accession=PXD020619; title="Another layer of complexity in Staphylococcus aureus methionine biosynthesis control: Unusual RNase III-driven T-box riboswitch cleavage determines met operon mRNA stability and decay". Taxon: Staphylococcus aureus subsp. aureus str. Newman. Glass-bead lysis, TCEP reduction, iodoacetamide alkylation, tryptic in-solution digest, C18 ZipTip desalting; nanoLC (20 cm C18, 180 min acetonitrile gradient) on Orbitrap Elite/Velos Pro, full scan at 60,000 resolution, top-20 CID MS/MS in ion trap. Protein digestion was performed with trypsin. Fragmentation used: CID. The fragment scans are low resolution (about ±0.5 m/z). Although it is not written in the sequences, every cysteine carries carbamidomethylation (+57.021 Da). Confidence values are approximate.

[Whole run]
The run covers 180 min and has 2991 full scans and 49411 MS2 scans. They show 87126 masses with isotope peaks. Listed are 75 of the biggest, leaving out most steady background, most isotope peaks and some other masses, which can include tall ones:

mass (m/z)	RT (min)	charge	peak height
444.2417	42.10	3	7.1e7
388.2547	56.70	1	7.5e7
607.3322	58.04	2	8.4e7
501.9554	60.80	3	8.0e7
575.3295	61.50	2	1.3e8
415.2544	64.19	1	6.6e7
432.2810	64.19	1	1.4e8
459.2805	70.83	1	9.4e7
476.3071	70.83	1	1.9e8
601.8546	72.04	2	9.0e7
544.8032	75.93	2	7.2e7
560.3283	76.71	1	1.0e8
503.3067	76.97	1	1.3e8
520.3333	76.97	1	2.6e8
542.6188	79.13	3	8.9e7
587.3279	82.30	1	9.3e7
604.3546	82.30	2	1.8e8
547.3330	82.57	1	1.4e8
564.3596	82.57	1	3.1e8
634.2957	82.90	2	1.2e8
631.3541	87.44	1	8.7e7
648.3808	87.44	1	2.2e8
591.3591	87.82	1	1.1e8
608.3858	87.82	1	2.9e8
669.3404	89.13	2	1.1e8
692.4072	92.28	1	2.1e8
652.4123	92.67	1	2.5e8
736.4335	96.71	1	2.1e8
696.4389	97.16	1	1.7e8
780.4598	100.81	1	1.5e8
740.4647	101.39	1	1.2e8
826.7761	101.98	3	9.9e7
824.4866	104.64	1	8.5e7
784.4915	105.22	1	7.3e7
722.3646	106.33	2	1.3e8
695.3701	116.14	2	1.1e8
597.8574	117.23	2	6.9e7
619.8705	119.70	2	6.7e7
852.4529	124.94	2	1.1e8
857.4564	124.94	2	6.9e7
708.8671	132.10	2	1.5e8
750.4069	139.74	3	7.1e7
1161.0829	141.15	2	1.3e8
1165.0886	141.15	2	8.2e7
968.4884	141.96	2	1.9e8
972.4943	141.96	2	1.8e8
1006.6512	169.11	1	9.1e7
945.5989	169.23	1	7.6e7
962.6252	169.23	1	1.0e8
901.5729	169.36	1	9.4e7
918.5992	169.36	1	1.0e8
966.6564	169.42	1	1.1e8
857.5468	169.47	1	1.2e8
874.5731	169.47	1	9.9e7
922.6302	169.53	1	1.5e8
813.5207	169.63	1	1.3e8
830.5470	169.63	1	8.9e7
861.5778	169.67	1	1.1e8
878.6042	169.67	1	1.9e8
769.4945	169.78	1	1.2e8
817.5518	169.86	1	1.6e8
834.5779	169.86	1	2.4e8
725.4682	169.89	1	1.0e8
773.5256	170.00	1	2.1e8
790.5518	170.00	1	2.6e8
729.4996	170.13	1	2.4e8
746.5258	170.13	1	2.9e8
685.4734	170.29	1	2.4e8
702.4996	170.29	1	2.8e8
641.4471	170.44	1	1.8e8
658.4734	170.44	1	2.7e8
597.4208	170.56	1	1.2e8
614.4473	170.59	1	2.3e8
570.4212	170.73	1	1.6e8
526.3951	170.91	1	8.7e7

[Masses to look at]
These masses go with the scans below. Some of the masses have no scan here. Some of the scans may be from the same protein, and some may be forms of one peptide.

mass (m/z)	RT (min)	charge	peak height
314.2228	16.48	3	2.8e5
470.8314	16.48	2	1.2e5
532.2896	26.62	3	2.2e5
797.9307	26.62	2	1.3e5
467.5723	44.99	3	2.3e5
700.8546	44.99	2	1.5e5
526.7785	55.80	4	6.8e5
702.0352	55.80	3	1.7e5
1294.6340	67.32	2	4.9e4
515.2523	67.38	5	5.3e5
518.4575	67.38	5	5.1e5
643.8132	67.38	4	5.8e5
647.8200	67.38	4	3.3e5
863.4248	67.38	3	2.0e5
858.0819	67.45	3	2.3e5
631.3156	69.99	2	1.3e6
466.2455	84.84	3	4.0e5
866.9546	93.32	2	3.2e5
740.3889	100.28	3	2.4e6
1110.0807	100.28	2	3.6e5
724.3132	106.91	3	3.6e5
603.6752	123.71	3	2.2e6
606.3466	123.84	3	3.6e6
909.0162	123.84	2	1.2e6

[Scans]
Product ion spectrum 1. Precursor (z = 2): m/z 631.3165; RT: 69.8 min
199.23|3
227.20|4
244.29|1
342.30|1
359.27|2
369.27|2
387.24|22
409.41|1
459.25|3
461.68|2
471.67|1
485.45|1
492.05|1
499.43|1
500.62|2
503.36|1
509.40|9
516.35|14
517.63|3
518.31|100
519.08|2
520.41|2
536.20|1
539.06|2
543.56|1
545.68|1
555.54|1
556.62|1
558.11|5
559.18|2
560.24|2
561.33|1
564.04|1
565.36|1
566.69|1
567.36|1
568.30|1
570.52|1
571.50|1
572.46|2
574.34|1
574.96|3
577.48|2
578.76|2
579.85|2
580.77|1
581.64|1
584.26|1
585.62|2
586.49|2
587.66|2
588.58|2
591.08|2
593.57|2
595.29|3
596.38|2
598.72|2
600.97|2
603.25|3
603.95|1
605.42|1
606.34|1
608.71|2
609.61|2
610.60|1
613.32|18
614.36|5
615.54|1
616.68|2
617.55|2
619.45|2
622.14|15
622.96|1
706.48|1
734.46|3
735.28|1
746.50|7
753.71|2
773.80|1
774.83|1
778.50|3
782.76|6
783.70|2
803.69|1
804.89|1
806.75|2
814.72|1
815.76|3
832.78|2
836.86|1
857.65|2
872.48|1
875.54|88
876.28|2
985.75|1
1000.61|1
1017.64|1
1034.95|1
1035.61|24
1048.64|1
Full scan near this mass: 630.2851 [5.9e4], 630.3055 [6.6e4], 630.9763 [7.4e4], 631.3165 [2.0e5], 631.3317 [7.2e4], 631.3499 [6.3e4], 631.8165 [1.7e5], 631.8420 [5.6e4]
Fragment assignments: 459.25: y4, 516.35: y5, 778.50: y7, 875.54: y8, 1035.61: y9, 518.31: y9^2+, 574.96: y10^2+, 227.20: b2, 387.24: b3, 746.50: b6, 857.65: y8-H2O, 509.40: y9-H2O^2+, 199.23: a2, 613.32: b5-H2O or y6-H2O, 622.14: p-H2O^2+
Proposed sequence: LLCPFDGPNTK
Chance of being right: 99%
From: Glutamate synthase, large subunit (gltB, A0A0H3KEH4)

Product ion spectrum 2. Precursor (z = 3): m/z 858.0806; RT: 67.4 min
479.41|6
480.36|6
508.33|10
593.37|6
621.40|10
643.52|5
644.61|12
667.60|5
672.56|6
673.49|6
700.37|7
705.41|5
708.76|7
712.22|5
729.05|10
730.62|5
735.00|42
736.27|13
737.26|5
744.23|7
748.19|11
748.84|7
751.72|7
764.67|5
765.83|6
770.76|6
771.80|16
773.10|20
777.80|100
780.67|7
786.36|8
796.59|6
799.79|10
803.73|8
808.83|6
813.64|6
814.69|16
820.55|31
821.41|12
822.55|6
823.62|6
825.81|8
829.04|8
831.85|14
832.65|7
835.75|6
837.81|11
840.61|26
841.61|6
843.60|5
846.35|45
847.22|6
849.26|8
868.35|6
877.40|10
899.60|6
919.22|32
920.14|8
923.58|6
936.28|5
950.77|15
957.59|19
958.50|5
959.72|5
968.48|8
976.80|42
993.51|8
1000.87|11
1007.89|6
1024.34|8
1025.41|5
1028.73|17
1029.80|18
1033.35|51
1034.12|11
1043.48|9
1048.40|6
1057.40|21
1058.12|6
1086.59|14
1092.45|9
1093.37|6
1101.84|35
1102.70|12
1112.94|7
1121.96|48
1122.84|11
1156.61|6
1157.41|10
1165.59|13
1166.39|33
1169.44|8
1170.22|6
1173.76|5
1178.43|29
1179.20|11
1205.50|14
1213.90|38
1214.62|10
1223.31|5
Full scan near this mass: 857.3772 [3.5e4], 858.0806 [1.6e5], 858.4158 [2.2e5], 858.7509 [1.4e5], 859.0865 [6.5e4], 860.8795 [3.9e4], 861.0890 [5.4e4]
Fragment assignments: 673.49: y6, 820.55: y7, 957.59: y8, 1086.59: y9, 644.61: y11^2+, 773.10: y13^2+, 837.81: y14^2+, 919.22: y15^2+, 976.80: y16^2+, 1033.35: y17^2+, 1101.84: y18^2+, 1165.59: y20^2+, 777.80: y20^3+, 508.33: b5, 621.40: b6, 736.27: b7, 899.60: b8, 950.77: b16^2+, 1121.96: b19^2+, 1178.43: b20^2+, 1213.90: b21^2+, 735.00: y18^3+ or b13-H2O^2+, 737.26: b7 13C, 821.41: y7 13C, 958.50: y8 13C
Proposed sequence: LEGAHLDYEKENSEHFNVEIAK
Chance of being right: 99%
From: DNA-directed RNA polymerase subunit epsilon (rpoY, Q931U1)

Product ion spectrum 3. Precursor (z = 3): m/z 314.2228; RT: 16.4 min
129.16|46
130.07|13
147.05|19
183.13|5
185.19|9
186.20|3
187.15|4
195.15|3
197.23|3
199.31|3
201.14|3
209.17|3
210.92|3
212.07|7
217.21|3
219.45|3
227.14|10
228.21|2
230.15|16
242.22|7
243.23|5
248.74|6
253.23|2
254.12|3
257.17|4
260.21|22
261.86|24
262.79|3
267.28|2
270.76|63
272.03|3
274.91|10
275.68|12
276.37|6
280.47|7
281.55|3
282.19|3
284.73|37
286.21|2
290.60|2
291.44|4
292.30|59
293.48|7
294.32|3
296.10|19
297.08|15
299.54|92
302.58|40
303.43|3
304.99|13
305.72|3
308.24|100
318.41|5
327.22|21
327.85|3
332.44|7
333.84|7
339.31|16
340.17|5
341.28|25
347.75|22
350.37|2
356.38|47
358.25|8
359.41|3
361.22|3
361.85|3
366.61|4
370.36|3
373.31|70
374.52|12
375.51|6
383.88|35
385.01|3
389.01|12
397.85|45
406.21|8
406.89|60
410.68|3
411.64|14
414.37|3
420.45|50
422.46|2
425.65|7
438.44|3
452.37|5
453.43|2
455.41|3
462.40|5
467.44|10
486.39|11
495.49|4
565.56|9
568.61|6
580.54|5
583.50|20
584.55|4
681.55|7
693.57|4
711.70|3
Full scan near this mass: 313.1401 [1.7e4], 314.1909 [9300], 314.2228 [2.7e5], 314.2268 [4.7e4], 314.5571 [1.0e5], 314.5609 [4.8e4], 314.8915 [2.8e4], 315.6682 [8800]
Fragment assignments: 147.05: y1, 260.21: y2, 373.31: y3, 486.39: y4, 583.50: y5, 292.30: y5^2+, 356.38: y6^2+, 420.45: y7^2+, 230.15: b2, 358.25: b3, 455.41: b4, 284.73: b5^2+, 681.55: b6, 397.85: b7^2+, 129.16: y1-H2O, 275.68: b5-H2O^2+, 389.01: b7-H2O^2+, 341.28: b6^2+ or b3-NH3, 308.24: p-H2O^3+, 359.41: b3 13C, 584.55: y5 13C
Proposed sequence: TKKPILLK
Chance of being right: 99%
From: DAHP synthetase-chorismate mutase (NWMN_1630, A0A0H3K927)

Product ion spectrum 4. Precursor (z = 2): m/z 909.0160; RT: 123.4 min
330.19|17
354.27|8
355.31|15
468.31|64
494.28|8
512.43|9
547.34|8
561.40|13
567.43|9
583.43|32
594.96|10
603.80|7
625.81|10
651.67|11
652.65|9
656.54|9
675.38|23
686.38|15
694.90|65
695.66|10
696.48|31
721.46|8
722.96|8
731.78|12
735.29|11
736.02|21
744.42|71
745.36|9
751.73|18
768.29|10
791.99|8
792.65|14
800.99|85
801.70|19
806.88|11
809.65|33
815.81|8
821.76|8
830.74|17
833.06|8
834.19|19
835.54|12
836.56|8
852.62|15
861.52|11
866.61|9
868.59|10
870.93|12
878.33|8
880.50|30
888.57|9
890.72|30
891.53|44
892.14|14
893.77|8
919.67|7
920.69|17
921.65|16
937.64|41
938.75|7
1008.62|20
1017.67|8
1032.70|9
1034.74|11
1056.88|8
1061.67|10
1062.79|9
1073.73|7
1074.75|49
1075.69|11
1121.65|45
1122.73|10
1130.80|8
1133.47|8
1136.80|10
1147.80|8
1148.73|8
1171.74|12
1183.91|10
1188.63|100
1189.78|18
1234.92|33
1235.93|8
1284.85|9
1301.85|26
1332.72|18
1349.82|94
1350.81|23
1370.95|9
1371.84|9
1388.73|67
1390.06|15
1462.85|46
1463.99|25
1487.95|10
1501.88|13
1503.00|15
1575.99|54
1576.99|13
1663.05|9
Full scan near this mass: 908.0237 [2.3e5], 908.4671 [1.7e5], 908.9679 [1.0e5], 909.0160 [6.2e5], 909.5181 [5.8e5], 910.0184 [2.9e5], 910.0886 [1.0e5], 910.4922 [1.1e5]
Fragment assignments: 355.31: y3, 468.31: y4, 583.43: y5, 696.48: y6, 809.65: y7, 937.64: y8, 1074.75: y9, 1188.63: y10, 594.96: y10^2+, 1301.85: y11, 651.67: y11^2+, 1388.73: y12, 694.90: y12^2+, 1487.95: y13, 744.42: y13^2+, 800.99: y14^2+, 330.19: b3, 880.50: b8, 1008.62: b9, 1121.65: b10, 1349.82: b12, 1462.85: b13, 1575.99: b14, 1663.05: b15, 919.67: y8-H2O, 1171.74: y10-NH3, 1284.85: y11-NH3, 791.99: y14-H2O^2+, 1332.72: b12-NH3, 938.75: y8 13C, 1075.69: y9 13C, 1122.73: b10 13C, 1189.78: y10 13C, 1350.81: b12 13C, 1463.99: b13 13C, 1576.99: b14 13C
Proposed sequence: SEIVSLNHQILDLLSK[Label:13C(6)15N(2)]
Chance of being right: 99%
From: DAHP synthetase-chorismate mutase (NWMN_1630, A0A0H3K927)

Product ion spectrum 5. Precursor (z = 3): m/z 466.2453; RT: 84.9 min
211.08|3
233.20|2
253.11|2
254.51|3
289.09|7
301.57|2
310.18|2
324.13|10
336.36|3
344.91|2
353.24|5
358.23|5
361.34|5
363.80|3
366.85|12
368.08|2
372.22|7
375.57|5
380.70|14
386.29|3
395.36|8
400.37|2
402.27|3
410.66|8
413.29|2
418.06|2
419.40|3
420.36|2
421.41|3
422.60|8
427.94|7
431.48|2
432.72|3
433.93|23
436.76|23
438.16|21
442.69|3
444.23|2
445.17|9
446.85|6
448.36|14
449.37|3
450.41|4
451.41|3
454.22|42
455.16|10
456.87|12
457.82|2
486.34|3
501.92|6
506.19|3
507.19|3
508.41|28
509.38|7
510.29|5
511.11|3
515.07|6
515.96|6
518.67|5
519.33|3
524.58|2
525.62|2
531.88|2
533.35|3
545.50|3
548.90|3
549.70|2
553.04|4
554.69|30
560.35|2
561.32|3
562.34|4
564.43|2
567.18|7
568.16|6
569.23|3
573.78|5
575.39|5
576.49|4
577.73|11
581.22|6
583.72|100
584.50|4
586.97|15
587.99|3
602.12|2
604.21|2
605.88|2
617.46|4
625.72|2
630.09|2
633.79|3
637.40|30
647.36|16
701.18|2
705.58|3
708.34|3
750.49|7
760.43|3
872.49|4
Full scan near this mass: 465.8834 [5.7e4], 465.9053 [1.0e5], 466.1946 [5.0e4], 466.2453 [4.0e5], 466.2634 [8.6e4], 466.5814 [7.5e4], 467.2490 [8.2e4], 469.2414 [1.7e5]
Fragment assignments: 361.34: y3, 508.41: y4, 637.40: y5, 750.49: y6, 386.29: b3, 533.35: b4, 647.36: b5, 324.13: b5^2+, 760.43: b6, 380.70: b6^2+, 445.17: b7^2+, 366.85: y6-H2O^2+, 554.69: y9-H2O^2+ or y9-NH3^2+, 509.38: y4 13C
Proposed sequence: DRNFNIEFITK
Chance of being right: 99%
From: DNA-directed RNA polymerase subunit epsilon (rpoY, Q931U1)

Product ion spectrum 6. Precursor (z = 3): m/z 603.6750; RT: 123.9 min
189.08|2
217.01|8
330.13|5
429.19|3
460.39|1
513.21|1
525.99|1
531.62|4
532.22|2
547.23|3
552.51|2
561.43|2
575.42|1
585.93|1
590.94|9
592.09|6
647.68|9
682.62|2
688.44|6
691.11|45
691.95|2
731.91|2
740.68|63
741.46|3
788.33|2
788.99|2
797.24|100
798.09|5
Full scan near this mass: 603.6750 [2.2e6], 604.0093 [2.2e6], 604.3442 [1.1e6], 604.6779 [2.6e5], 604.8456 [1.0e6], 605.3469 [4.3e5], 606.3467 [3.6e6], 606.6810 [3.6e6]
Against scan 4, this peptide measures about 8.01 Da lighter. Shifted by that mass, divided by the ion's charge: that scan's y6 to 688.44, y10^2+ to 590.94, y11^2+ to 647.68, y12^2+ to 691.11, y13^2+ to 740.68.
Fragment assignments: 688.44: y6, 590.94: y10^2+, 647.68: y11^2+, 691.11: y12^2+, 740.68: y13^2+, 797.24: y14^2+, 531.62: y14^3+, 217.01: b2, 429.19: b4, 561.43: b10^2+
Proposed sequence: SEIVSLNHQILDLLSK
Chance of being right: 99%
From: DAHP synthetase-chorismate mutase (NWMN_1630, A0A0H3K927)

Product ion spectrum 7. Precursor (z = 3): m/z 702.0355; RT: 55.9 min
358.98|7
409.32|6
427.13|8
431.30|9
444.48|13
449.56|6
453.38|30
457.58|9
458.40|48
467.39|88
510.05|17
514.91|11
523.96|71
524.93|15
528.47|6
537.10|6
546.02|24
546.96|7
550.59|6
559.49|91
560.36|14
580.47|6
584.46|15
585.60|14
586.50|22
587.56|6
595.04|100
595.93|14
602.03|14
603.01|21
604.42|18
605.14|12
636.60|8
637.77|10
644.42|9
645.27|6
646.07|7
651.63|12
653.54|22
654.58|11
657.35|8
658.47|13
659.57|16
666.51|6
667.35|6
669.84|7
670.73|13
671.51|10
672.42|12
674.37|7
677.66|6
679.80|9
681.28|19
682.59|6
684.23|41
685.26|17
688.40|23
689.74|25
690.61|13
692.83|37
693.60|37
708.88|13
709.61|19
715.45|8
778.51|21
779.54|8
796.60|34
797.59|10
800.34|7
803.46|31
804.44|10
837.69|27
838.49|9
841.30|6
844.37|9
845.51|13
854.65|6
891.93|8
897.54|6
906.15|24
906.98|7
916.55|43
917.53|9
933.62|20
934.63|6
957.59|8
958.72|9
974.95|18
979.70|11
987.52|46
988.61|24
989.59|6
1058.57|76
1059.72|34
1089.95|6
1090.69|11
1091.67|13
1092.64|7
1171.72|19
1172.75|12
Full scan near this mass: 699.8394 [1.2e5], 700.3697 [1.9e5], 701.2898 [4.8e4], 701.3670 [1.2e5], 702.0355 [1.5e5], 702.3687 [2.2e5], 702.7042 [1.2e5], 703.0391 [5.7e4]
Fragment assignments: 431.30: y3, 560.36: y4, 688.40: y5, 803.46: y6, 916.55: y7, 987.52: y8, 1058.57: y9, 1171.72: y10, 580.47: b5, 796.60: b7, 933.62: b8, 467.39: b8^2+, 523.96: b9^2+, 559.49: b10^2+, 595.04: b11^2+, 651.63: b12^2+, 708.88: b13^2+, 837.69: b15^2+, 906.15: b16^2+, 979.70: b17^2+, 778.51: b7-H2O, 797.59: b7 13C, 804.44: y6 13C, 917.53: y7 13C, 934.63: b8 13C, 988.61: y8 13C, 1059.72: y9 13C, 1172.75: y10 13C
Proposed sequence: RPVLNESHLAAIDQEHFK
Chance of being right: 50%
Other candidates: RPVLNESHIAAIDQEHFK, 50%
From: Glutamate synthase, large subunit (gltB, A0A0H3KEH4)

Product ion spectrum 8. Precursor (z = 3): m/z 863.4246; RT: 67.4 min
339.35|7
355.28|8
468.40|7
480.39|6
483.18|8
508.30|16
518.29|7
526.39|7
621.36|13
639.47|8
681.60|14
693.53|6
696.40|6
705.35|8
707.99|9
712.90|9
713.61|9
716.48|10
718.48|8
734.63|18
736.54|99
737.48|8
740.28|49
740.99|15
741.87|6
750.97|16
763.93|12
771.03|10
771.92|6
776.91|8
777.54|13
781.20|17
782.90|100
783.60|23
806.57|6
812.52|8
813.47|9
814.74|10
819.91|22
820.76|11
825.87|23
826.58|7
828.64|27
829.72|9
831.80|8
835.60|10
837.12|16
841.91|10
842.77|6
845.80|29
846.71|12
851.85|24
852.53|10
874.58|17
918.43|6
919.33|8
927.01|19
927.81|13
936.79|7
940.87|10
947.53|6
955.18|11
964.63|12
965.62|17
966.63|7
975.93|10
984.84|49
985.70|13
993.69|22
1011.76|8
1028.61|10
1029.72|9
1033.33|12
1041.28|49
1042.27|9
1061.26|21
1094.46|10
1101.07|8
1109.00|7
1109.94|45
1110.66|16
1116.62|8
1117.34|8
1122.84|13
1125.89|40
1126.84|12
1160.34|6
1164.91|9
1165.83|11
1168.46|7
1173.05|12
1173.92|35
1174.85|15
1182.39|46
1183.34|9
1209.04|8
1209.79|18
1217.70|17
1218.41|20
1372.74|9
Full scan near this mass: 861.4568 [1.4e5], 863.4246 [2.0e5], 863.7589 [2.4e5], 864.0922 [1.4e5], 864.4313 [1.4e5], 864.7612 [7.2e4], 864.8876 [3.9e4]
Compared with scan 2, the neutral mass is about 16.03 Da heavier. Shared peaks include that scan's b5, b6 and b7. Shifted by that mass, divided by the ion's charge: that scan's y13^2+ to 781.20, y14^2+ to 845.80, y15^2+ to 927.01, y16^2+ to 984.84, y17^2+ to 1041.28.
Fragment assignments: 339.35: y3, 468.40: y4, 681.60: y6, 828.64: y7, 965.62: y8, 712.90: y12^2+, 781.20: y13^2+, 845.80: y14^2+, 927.01: y15^2+, 984.84: y16^2+, 1041.28: y17^2+, 1109.94: y18^2+, 740.28: y18^3+, 1173.92: y20^2+, 782.90: y20^3+, 508.30: b5, 621.36: b6, 736.54: b7, 1028.61: b9, 1011.76: b17^2+, 1061.26: b18^2+, 1125.89: b19^2+, 1182.39: b20^2+, 1217.70: b21^2+, 718.48: b7-H2O, 480.39: a5, 812.52: b14^2+ or b21^3+, 737.48: b7 13C, 829.72: y7 13C, 966.63: y8 13C
Proposed sequence: LEGAHLDYEK[Label:13C(6)15N(2)]ENSEHFNVEIAK[Label:13C(6)15N(2)]
Chance of being right: 99%
From: DNA-directed RNA polymerase subunit epsilon (rpoY, Q931U1)

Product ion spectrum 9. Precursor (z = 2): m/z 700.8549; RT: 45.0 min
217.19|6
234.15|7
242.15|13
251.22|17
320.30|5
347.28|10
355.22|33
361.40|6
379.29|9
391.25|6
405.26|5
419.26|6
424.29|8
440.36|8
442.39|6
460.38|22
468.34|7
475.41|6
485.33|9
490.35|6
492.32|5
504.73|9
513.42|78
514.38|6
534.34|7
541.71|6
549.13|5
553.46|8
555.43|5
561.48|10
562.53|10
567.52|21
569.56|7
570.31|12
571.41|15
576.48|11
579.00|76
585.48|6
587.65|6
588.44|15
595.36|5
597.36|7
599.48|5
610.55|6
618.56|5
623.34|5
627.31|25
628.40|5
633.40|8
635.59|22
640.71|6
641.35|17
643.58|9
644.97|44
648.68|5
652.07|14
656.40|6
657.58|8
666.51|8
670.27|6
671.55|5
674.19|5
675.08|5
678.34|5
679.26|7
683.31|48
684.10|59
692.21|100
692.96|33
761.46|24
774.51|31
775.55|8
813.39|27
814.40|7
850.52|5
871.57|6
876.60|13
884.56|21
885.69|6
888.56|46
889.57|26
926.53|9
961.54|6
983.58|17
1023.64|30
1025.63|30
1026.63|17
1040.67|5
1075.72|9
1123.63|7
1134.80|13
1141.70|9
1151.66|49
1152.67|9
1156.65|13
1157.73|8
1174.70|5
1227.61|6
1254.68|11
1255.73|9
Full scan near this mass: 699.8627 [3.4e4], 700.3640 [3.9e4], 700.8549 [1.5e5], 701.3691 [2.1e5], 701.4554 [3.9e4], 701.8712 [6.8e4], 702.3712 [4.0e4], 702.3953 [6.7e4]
Fragment assignments: 361.40: y3, 475.41: y4, 588.44: y5, 774.51: y7, 888.56: y8, 1025.63: y9, 1156.65: y10, 579.00: y10^2+, 635.59: y11^2+, 627.31: b5, 813.39: b7, 926.53: b8, 1040.67: b9, 1141.70: b10, 1254.68: b11, 242.15: y2-H2O, 871.57: y8-NH3, 1123.63: b10-H2O, 217.19: a2, 485.33: a4, 656.40: a6, 513.42: y9^2+ or b4, 571.41: y5-NH3 or b10^2+, 692.21: p-H2O^2+, 628.40: b5 13C, 775.55: y7 13C, 814.40: b7 13C, 889.57: y8 13C, 1026.63: y9 13C, 1157.73: y10 13C, 1255.73: b11 13C
Proposed sequence: MLMHNGEINTIK
Chance of being right: 99%
From: Glutamate synthase, large subunit (gltB, A0A0H3KEH4)

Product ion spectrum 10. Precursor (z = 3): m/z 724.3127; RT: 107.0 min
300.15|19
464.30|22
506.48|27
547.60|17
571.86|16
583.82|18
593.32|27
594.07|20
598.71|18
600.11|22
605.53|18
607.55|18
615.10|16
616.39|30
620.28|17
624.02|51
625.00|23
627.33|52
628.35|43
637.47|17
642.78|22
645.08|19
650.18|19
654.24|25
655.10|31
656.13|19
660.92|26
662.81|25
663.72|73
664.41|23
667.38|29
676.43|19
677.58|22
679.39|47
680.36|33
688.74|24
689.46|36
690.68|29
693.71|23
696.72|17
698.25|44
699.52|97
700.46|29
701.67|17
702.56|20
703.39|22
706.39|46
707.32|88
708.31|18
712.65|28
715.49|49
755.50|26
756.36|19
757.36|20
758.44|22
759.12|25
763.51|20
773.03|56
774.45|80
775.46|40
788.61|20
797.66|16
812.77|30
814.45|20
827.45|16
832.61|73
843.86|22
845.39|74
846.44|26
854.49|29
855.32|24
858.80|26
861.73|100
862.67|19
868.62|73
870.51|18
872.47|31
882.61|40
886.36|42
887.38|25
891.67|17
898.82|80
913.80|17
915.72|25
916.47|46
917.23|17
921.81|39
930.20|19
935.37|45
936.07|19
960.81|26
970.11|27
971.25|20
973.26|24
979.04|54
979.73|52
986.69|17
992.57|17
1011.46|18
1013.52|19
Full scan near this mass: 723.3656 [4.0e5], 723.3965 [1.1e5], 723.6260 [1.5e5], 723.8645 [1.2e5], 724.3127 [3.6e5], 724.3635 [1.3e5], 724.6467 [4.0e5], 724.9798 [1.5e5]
Fragment assignments: 464.30: y4, 627.33: y5, 774.45: y6, 845.39: y7, 916.47: y8, 616.39: y11^2+, 1011.46: b9, 663.72: b12^2+, 699.52: b13^2+, 773.03: b14^2+, 854.49: b15^2+, 506.48: b9^2+ or y9-H2O^2+, 571.86: b10^2+ or y10-H2O^2+, 775.46: y6 13C, 846.44: y7 13C
Proposed sequence: SLHDNEDEAMLAAFYDDSK
Chance of being right: 99%
From: Glutamate synthase, large subunit (gltB, A0A0H3KEH4)

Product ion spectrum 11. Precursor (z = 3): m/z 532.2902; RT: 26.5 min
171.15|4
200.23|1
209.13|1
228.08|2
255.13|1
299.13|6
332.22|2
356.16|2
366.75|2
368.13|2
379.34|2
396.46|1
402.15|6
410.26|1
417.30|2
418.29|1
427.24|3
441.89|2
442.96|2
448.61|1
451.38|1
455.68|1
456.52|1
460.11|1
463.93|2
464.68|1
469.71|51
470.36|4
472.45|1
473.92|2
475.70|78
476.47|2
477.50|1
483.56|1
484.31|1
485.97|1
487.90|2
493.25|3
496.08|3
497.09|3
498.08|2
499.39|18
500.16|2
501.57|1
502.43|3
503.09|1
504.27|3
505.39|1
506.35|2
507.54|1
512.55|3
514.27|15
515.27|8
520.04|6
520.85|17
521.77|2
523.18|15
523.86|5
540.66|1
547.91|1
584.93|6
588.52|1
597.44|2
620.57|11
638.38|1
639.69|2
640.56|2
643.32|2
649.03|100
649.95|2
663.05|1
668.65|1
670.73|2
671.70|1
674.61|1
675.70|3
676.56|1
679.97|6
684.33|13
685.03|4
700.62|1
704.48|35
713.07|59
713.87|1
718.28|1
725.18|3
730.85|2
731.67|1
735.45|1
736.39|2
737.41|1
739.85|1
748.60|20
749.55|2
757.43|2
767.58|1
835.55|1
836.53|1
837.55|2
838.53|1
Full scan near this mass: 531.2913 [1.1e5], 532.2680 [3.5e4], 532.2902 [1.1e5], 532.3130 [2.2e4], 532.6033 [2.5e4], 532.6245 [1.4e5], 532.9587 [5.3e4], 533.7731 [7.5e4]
Fragment assignments: 402.15: y4, 643.32: y6, 757.43: y8, 520.85: y11^2+, 584.93: y12^2+, 620.57: y13^2+, 649.03: y14^2+, 713.07: y15^2+, 475.70: y15^3+, 748.60: y16^2+, 499.39: y16^3+, 171.15: b2, 299.13: b3, 427.24: b5, 597.44: b13^2+
Proposed sequence: VAQGAKPGEGGQLPGTK
Chance of being right: 99%
From: Glutamate synthase, large subunit (gltB, A0A0H3KEH4)

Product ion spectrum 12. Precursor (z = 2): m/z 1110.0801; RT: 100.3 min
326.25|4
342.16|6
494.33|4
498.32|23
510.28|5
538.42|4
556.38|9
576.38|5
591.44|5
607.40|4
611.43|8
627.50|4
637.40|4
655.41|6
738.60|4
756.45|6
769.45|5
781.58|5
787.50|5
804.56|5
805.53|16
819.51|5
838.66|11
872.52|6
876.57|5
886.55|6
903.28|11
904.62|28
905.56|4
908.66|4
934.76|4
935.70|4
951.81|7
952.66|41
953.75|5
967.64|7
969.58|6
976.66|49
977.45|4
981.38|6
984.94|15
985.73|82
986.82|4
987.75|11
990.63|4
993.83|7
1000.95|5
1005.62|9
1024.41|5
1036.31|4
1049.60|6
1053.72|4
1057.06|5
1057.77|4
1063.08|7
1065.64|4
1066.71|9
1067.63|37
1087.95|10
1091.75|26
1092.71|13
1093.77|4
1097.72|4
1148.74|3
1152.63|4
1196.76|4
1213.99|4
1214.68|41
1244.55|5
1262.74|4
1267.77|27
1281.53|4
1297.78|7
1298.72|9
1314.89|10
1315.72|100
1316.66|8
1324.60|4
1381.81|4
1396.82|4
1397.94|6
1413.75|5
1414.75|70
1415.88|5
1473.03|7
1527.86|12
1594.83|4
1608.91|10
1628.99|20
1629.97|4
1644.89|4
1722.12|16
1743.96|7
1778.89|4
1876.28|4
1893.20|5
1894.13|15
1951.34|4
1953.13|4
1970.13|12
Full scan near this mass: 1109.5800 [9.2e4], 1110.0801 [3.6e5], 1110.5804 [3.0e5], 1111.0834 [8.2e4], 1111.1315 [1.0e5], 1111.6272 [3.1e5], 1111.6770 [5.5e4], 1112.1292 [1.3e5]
Fragment assignments: 326.25: y3, 498.32: y5, 611.43: y6, 781.58: y8, 838.66: y9, 952.66: y10, 1067.63: y11, 1214.68: y12, 1315.72: y13, 1414.75: y14, 1527.86: y15, 1628.99: y16, 1743.96: y17, 872.52: y17^2+, 1970.13: y19, 985.73: y19^2+, 1053.72: y20^2+, 591.44: b5, 805.53: b7, 904.62: b8, 1005.62: b9, 1152.63: b10, 1267.77: b11, 1381.81: b12, 1608.91: b15, 1722.12: b16, 1778.89: b17, 1894.13: b18, 1049.60: y11-H2O, 1196.76: y12-H2O, 1297.78: y13-H2O, 1298.72: y13-NH3, 1396.82: y14-H2O, 787.50: b7-H2O, 886.55: b8-H2O, 987.75: b9-H2O, 876.57: a8, 905.56: b8 13C, 953.75: y10 13C, 1316.66: y13 13C, 1415.88: y14 13C, 1629.97: y16 13C
Proposed sequence: LK[Label:13C(6)15N(2)]PEDTIVTFDNGGIIGDGNK[Label:13C(6)15N(2)]
Chance of being right: 99%
From: DAHP synthetase-chorismate mutase (NWMN_1630, A0A0H3K927)

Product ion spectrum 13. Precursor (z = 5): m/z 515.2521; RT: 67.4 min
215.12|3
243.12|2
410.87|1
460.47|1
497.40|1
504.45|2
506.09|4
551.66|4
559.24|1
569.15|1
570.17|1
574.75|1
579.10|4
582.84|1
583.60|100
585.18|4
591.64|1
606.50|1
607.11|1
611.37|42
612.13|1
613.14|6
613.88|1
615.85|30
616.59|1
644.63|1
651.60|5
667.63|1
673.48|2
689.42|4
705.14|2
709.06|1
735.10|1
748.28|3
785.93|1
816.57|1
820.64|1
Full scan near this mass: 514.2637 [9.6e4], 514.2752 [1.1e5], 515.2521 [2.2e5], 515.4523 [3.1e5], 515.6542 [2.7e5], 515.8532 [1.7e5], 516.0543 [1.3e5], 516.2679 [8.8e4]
Fragment assignments: 613.14: y15^3+, 651.60: y16^3+, 243.12: b2, 585.18: b15^3+, 748.28: b19^3+, 215.12: a2
Proposed sequence: LEGAHLDYEKENSEHFNVEIAK
Chance of being right: 99%
From: DNA-directed RNA polymerase subunit epsilon (rpoY, Q931U1)

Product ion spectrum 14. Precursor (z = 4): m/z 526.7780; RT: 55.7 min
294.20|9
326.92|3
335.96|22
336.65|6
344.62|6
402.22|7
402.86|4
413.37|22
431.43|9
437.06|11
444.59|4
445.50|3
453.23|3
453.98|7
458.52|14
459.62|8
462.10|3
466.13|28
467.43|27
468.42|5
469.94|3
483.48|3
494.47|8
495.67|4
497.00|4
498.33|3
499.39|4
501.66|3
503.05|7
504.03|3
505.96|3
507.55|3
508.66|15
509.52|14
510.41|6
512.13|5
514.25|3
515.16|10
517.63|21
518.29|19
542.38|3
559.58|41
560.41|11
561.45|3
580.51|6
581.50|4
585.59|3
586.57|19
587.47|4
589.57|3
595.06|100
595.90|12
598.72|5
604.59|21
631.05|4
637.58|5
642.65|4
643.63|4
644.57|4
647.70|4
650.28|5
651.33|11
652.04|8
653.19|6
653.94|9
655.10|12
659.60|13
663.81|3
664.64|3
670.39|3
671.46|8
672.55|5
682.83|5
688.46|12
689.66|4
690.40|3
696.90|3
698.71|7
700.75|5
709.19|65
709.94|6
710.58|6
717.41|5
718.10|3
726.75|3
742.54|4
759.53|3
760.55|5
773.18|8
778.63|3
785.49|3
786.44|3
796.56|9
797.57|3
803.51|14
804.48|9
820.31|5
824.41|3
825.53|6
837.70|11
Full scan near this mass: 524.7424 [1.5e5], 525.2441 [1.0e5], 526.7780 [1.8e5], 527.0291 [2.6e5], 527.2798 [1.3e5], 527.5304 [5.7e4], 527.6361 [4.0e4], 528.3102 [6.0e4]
Fragment assignments: 294.20: y2, 431.43: y3, 560.41: y4, 688.46: y5, 803.51: y6, 655.10: y11^2+, 580.51: b5, 796.56: b7, 467.43: b8^2+, 559.58: b10^2+, 595.06: b11^2+, 651.33: b12^2+, 709.19: b13^2+, 837.70: b15^2+, 413.37: y3-H2O, 671.46: y5-NH3, 561.45: y4 13C, 672.55: y5-NH3 13C, 797.57: b7 13C, 804.48: y6 13C
Proposed sequence: RPVLNESHLAAIDQEHFK
Chance of being right: 50%
Other candidates: RPVLNESHIAAIDQEHFK, 50%
From: Glutamate synthase, large subunit (gltB, A0A0H3KEH4)

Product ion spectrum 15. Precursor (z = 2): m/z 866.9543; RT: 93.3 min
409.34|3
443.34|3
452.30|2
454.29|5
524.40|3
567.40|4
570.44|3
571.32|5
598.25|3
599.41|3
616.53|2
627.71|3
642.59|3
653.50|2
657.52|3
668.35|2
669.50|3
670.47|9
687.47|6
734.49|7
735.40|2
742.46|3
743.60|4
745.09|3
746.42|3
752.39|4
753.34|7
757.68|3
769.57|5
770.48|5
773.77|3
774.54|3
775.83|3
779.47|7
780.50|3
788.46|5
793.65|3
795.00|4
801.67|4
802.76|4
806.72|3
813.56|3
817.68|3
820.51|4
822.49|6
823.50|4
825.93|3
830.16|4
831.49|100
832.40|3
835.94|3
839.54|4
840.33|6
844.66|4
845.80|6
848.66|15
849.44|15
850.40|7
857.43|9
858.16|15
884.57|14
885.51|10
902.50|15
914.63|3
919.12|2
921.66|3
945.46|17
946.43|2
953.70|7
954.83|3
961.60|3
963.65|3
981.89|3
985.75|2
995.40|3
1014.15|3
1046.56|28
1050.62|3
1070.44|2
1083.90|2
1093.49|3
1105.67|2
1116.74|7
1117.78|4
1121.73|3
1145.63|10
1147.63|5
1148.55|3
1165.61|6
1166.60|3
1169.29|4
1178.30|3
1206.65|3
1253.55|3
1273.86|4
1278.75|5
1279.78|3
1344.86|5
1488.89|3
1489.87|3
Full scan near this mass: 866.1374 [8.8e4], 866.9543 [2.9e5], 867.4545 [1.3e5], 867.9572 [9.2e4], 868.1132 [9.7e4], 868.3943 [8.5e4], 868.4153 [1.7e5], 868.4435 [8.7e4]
Fragment assignments: 409.34: y3, 734.49: y6, 831.49: y7, 945.46: y8, 1046.56: y9, 1145.63: y10, 687.47: b6, 788.46: b7, 902.50: b8, 443.34: b4-NH3, 571.32: b5-NH3, 669.50: b6-H2O, 670.47: b6-NH3, 770.48: b7-H2O, 884.57: b8-H2O, 858.16: p-H2O^2+, 735.40: y6 13C, 832.40: y7 13C, 946.43: y8 13C
Proposed sequence: QLFAQVTNPPIDAYR
Chance of being right: 99%
From: Glutamate synthase, large subunit (gltB, A0A0H3KEH4)

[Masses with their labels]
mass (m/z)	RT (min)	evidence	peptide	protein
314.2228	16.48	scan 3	TKKPILLK	DAHP synthetase-chorismate mutase (A0A0H3K927)
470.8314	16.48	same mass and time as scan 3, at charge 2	TKKPILLK	DAHP synthetase-chorismate mutase (A0A0H3K927)
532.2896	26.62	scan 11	VAQGAKPGEGGQLPGTK	gltB
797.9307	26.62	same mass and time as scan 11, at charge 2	VAQGAKPGEGGQLPGTK	gltB
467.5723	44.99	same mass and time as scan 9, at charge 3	MLMHNGEINTIK	gltB
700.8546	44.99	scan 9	MLMHNGEINTIK	gltB
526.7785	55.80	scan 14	RPVLNESHLAAIDQEHFK (I or L uncertain)	gltB
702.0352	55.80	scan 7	RPVLNESHLAAIDQEHFK (I or L uncertain)	gltB
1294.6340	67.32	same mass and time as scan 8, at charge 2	LEGAHLDYEK[Label:13C(6)15N(2)]ENSEHFNVEIAK[Label:13C(6)15N(2)]	rpoY
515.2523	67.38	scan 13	LEGAHLDYEKENSEHFNVEIAK	rpoY
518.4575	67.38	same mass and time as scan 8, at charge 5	LEGAHLDYEK[Label:13C(6)15N(2)]ENSEHFNVEIAK[Label:13C(6)15N(2)]	rpoY
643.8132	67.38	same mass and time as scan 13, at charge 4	LEGAHLDYEKENSEHFNVEIAK	rpoY
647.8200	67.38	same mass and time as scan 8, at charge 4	LEGAHLDYEK[Label:13C(6)15N(2)]ENSEHFNVEIAK[Label:13C(6)15N(2)]	rpoY
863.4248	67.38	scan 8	LEGAHLDYEK[Label:13C(6)15N(2)]ENSEHFNVEIAK[Label:13C(6)15N(2)]	rpoY
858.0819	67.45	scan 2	LEGAHLDYEKENSEHFNVEIAK	rpoY
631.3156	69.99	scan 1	LLCPFDGPNTK	gltB
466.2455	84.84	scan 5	DRNFNIEFITK	rpoY
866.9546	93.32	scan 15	QLFAQVTNPPIDAYR	gltB
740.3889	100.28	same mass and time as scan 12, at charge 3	LK[Label:13C(6)15N(2)]PEDTIVTFDNGGIIGDGNK[Label:13C(6)15N(2)]	DAHP synthetase-chorismate mutase (A0A0H3K927)
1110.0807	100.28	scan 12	LK[Label:13C(6)15N(2)]PEDTIVTFDNGGIIGDGNK[Label:13C(6)15N(2)]	DAHP synthetase-chorismate mutase (A0A0H3K927)
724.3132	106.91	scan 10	SLHDNEDEAMLAAFYDDSK	gltB
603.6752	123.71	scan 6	SEIVSLNHQILDLLSK	DAHP synthetase-chorismate mutase (A0A0H3K927)
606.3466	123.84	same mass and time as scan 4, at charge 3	SEIVSLNHQILDLLSK[Label:13C(6)15N(2)]	DAHP synthetase-chorismate mutase (A0A0H3K927)
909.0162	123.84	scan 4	SEIVSLNHQILDLLSK[Label:13C(6)15N(2)]	DAHP synthetase-chorismate mutase (A0A0H3K927)

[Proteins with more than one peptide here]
- Scans 1, 7, 9, 10, 11, 14 and 15: 6 peptides of Glutamate synthase, large subunit (gltB, A0A0H3KEH4). These scans cover residues 239-250, 509-523, 555-572, 929-945, 1185-1195 and 1469-1487 of its 1499 residues.
- Scans 2, 5, 8 and 13: 2 peptides of DNA-directed RNA polymerase subunit epsilon (rpoY, Q931U1). These scans cover residues 40-72 of its 72 residues.
- Scans 3, 4, 6 and 12: 3 peptides of DAHP synthetase-chorismate mutase (NWMN_1630, A0A0H3K927). These scans cover residues 10-25, 99-119 and 224-231 of its 363 residues.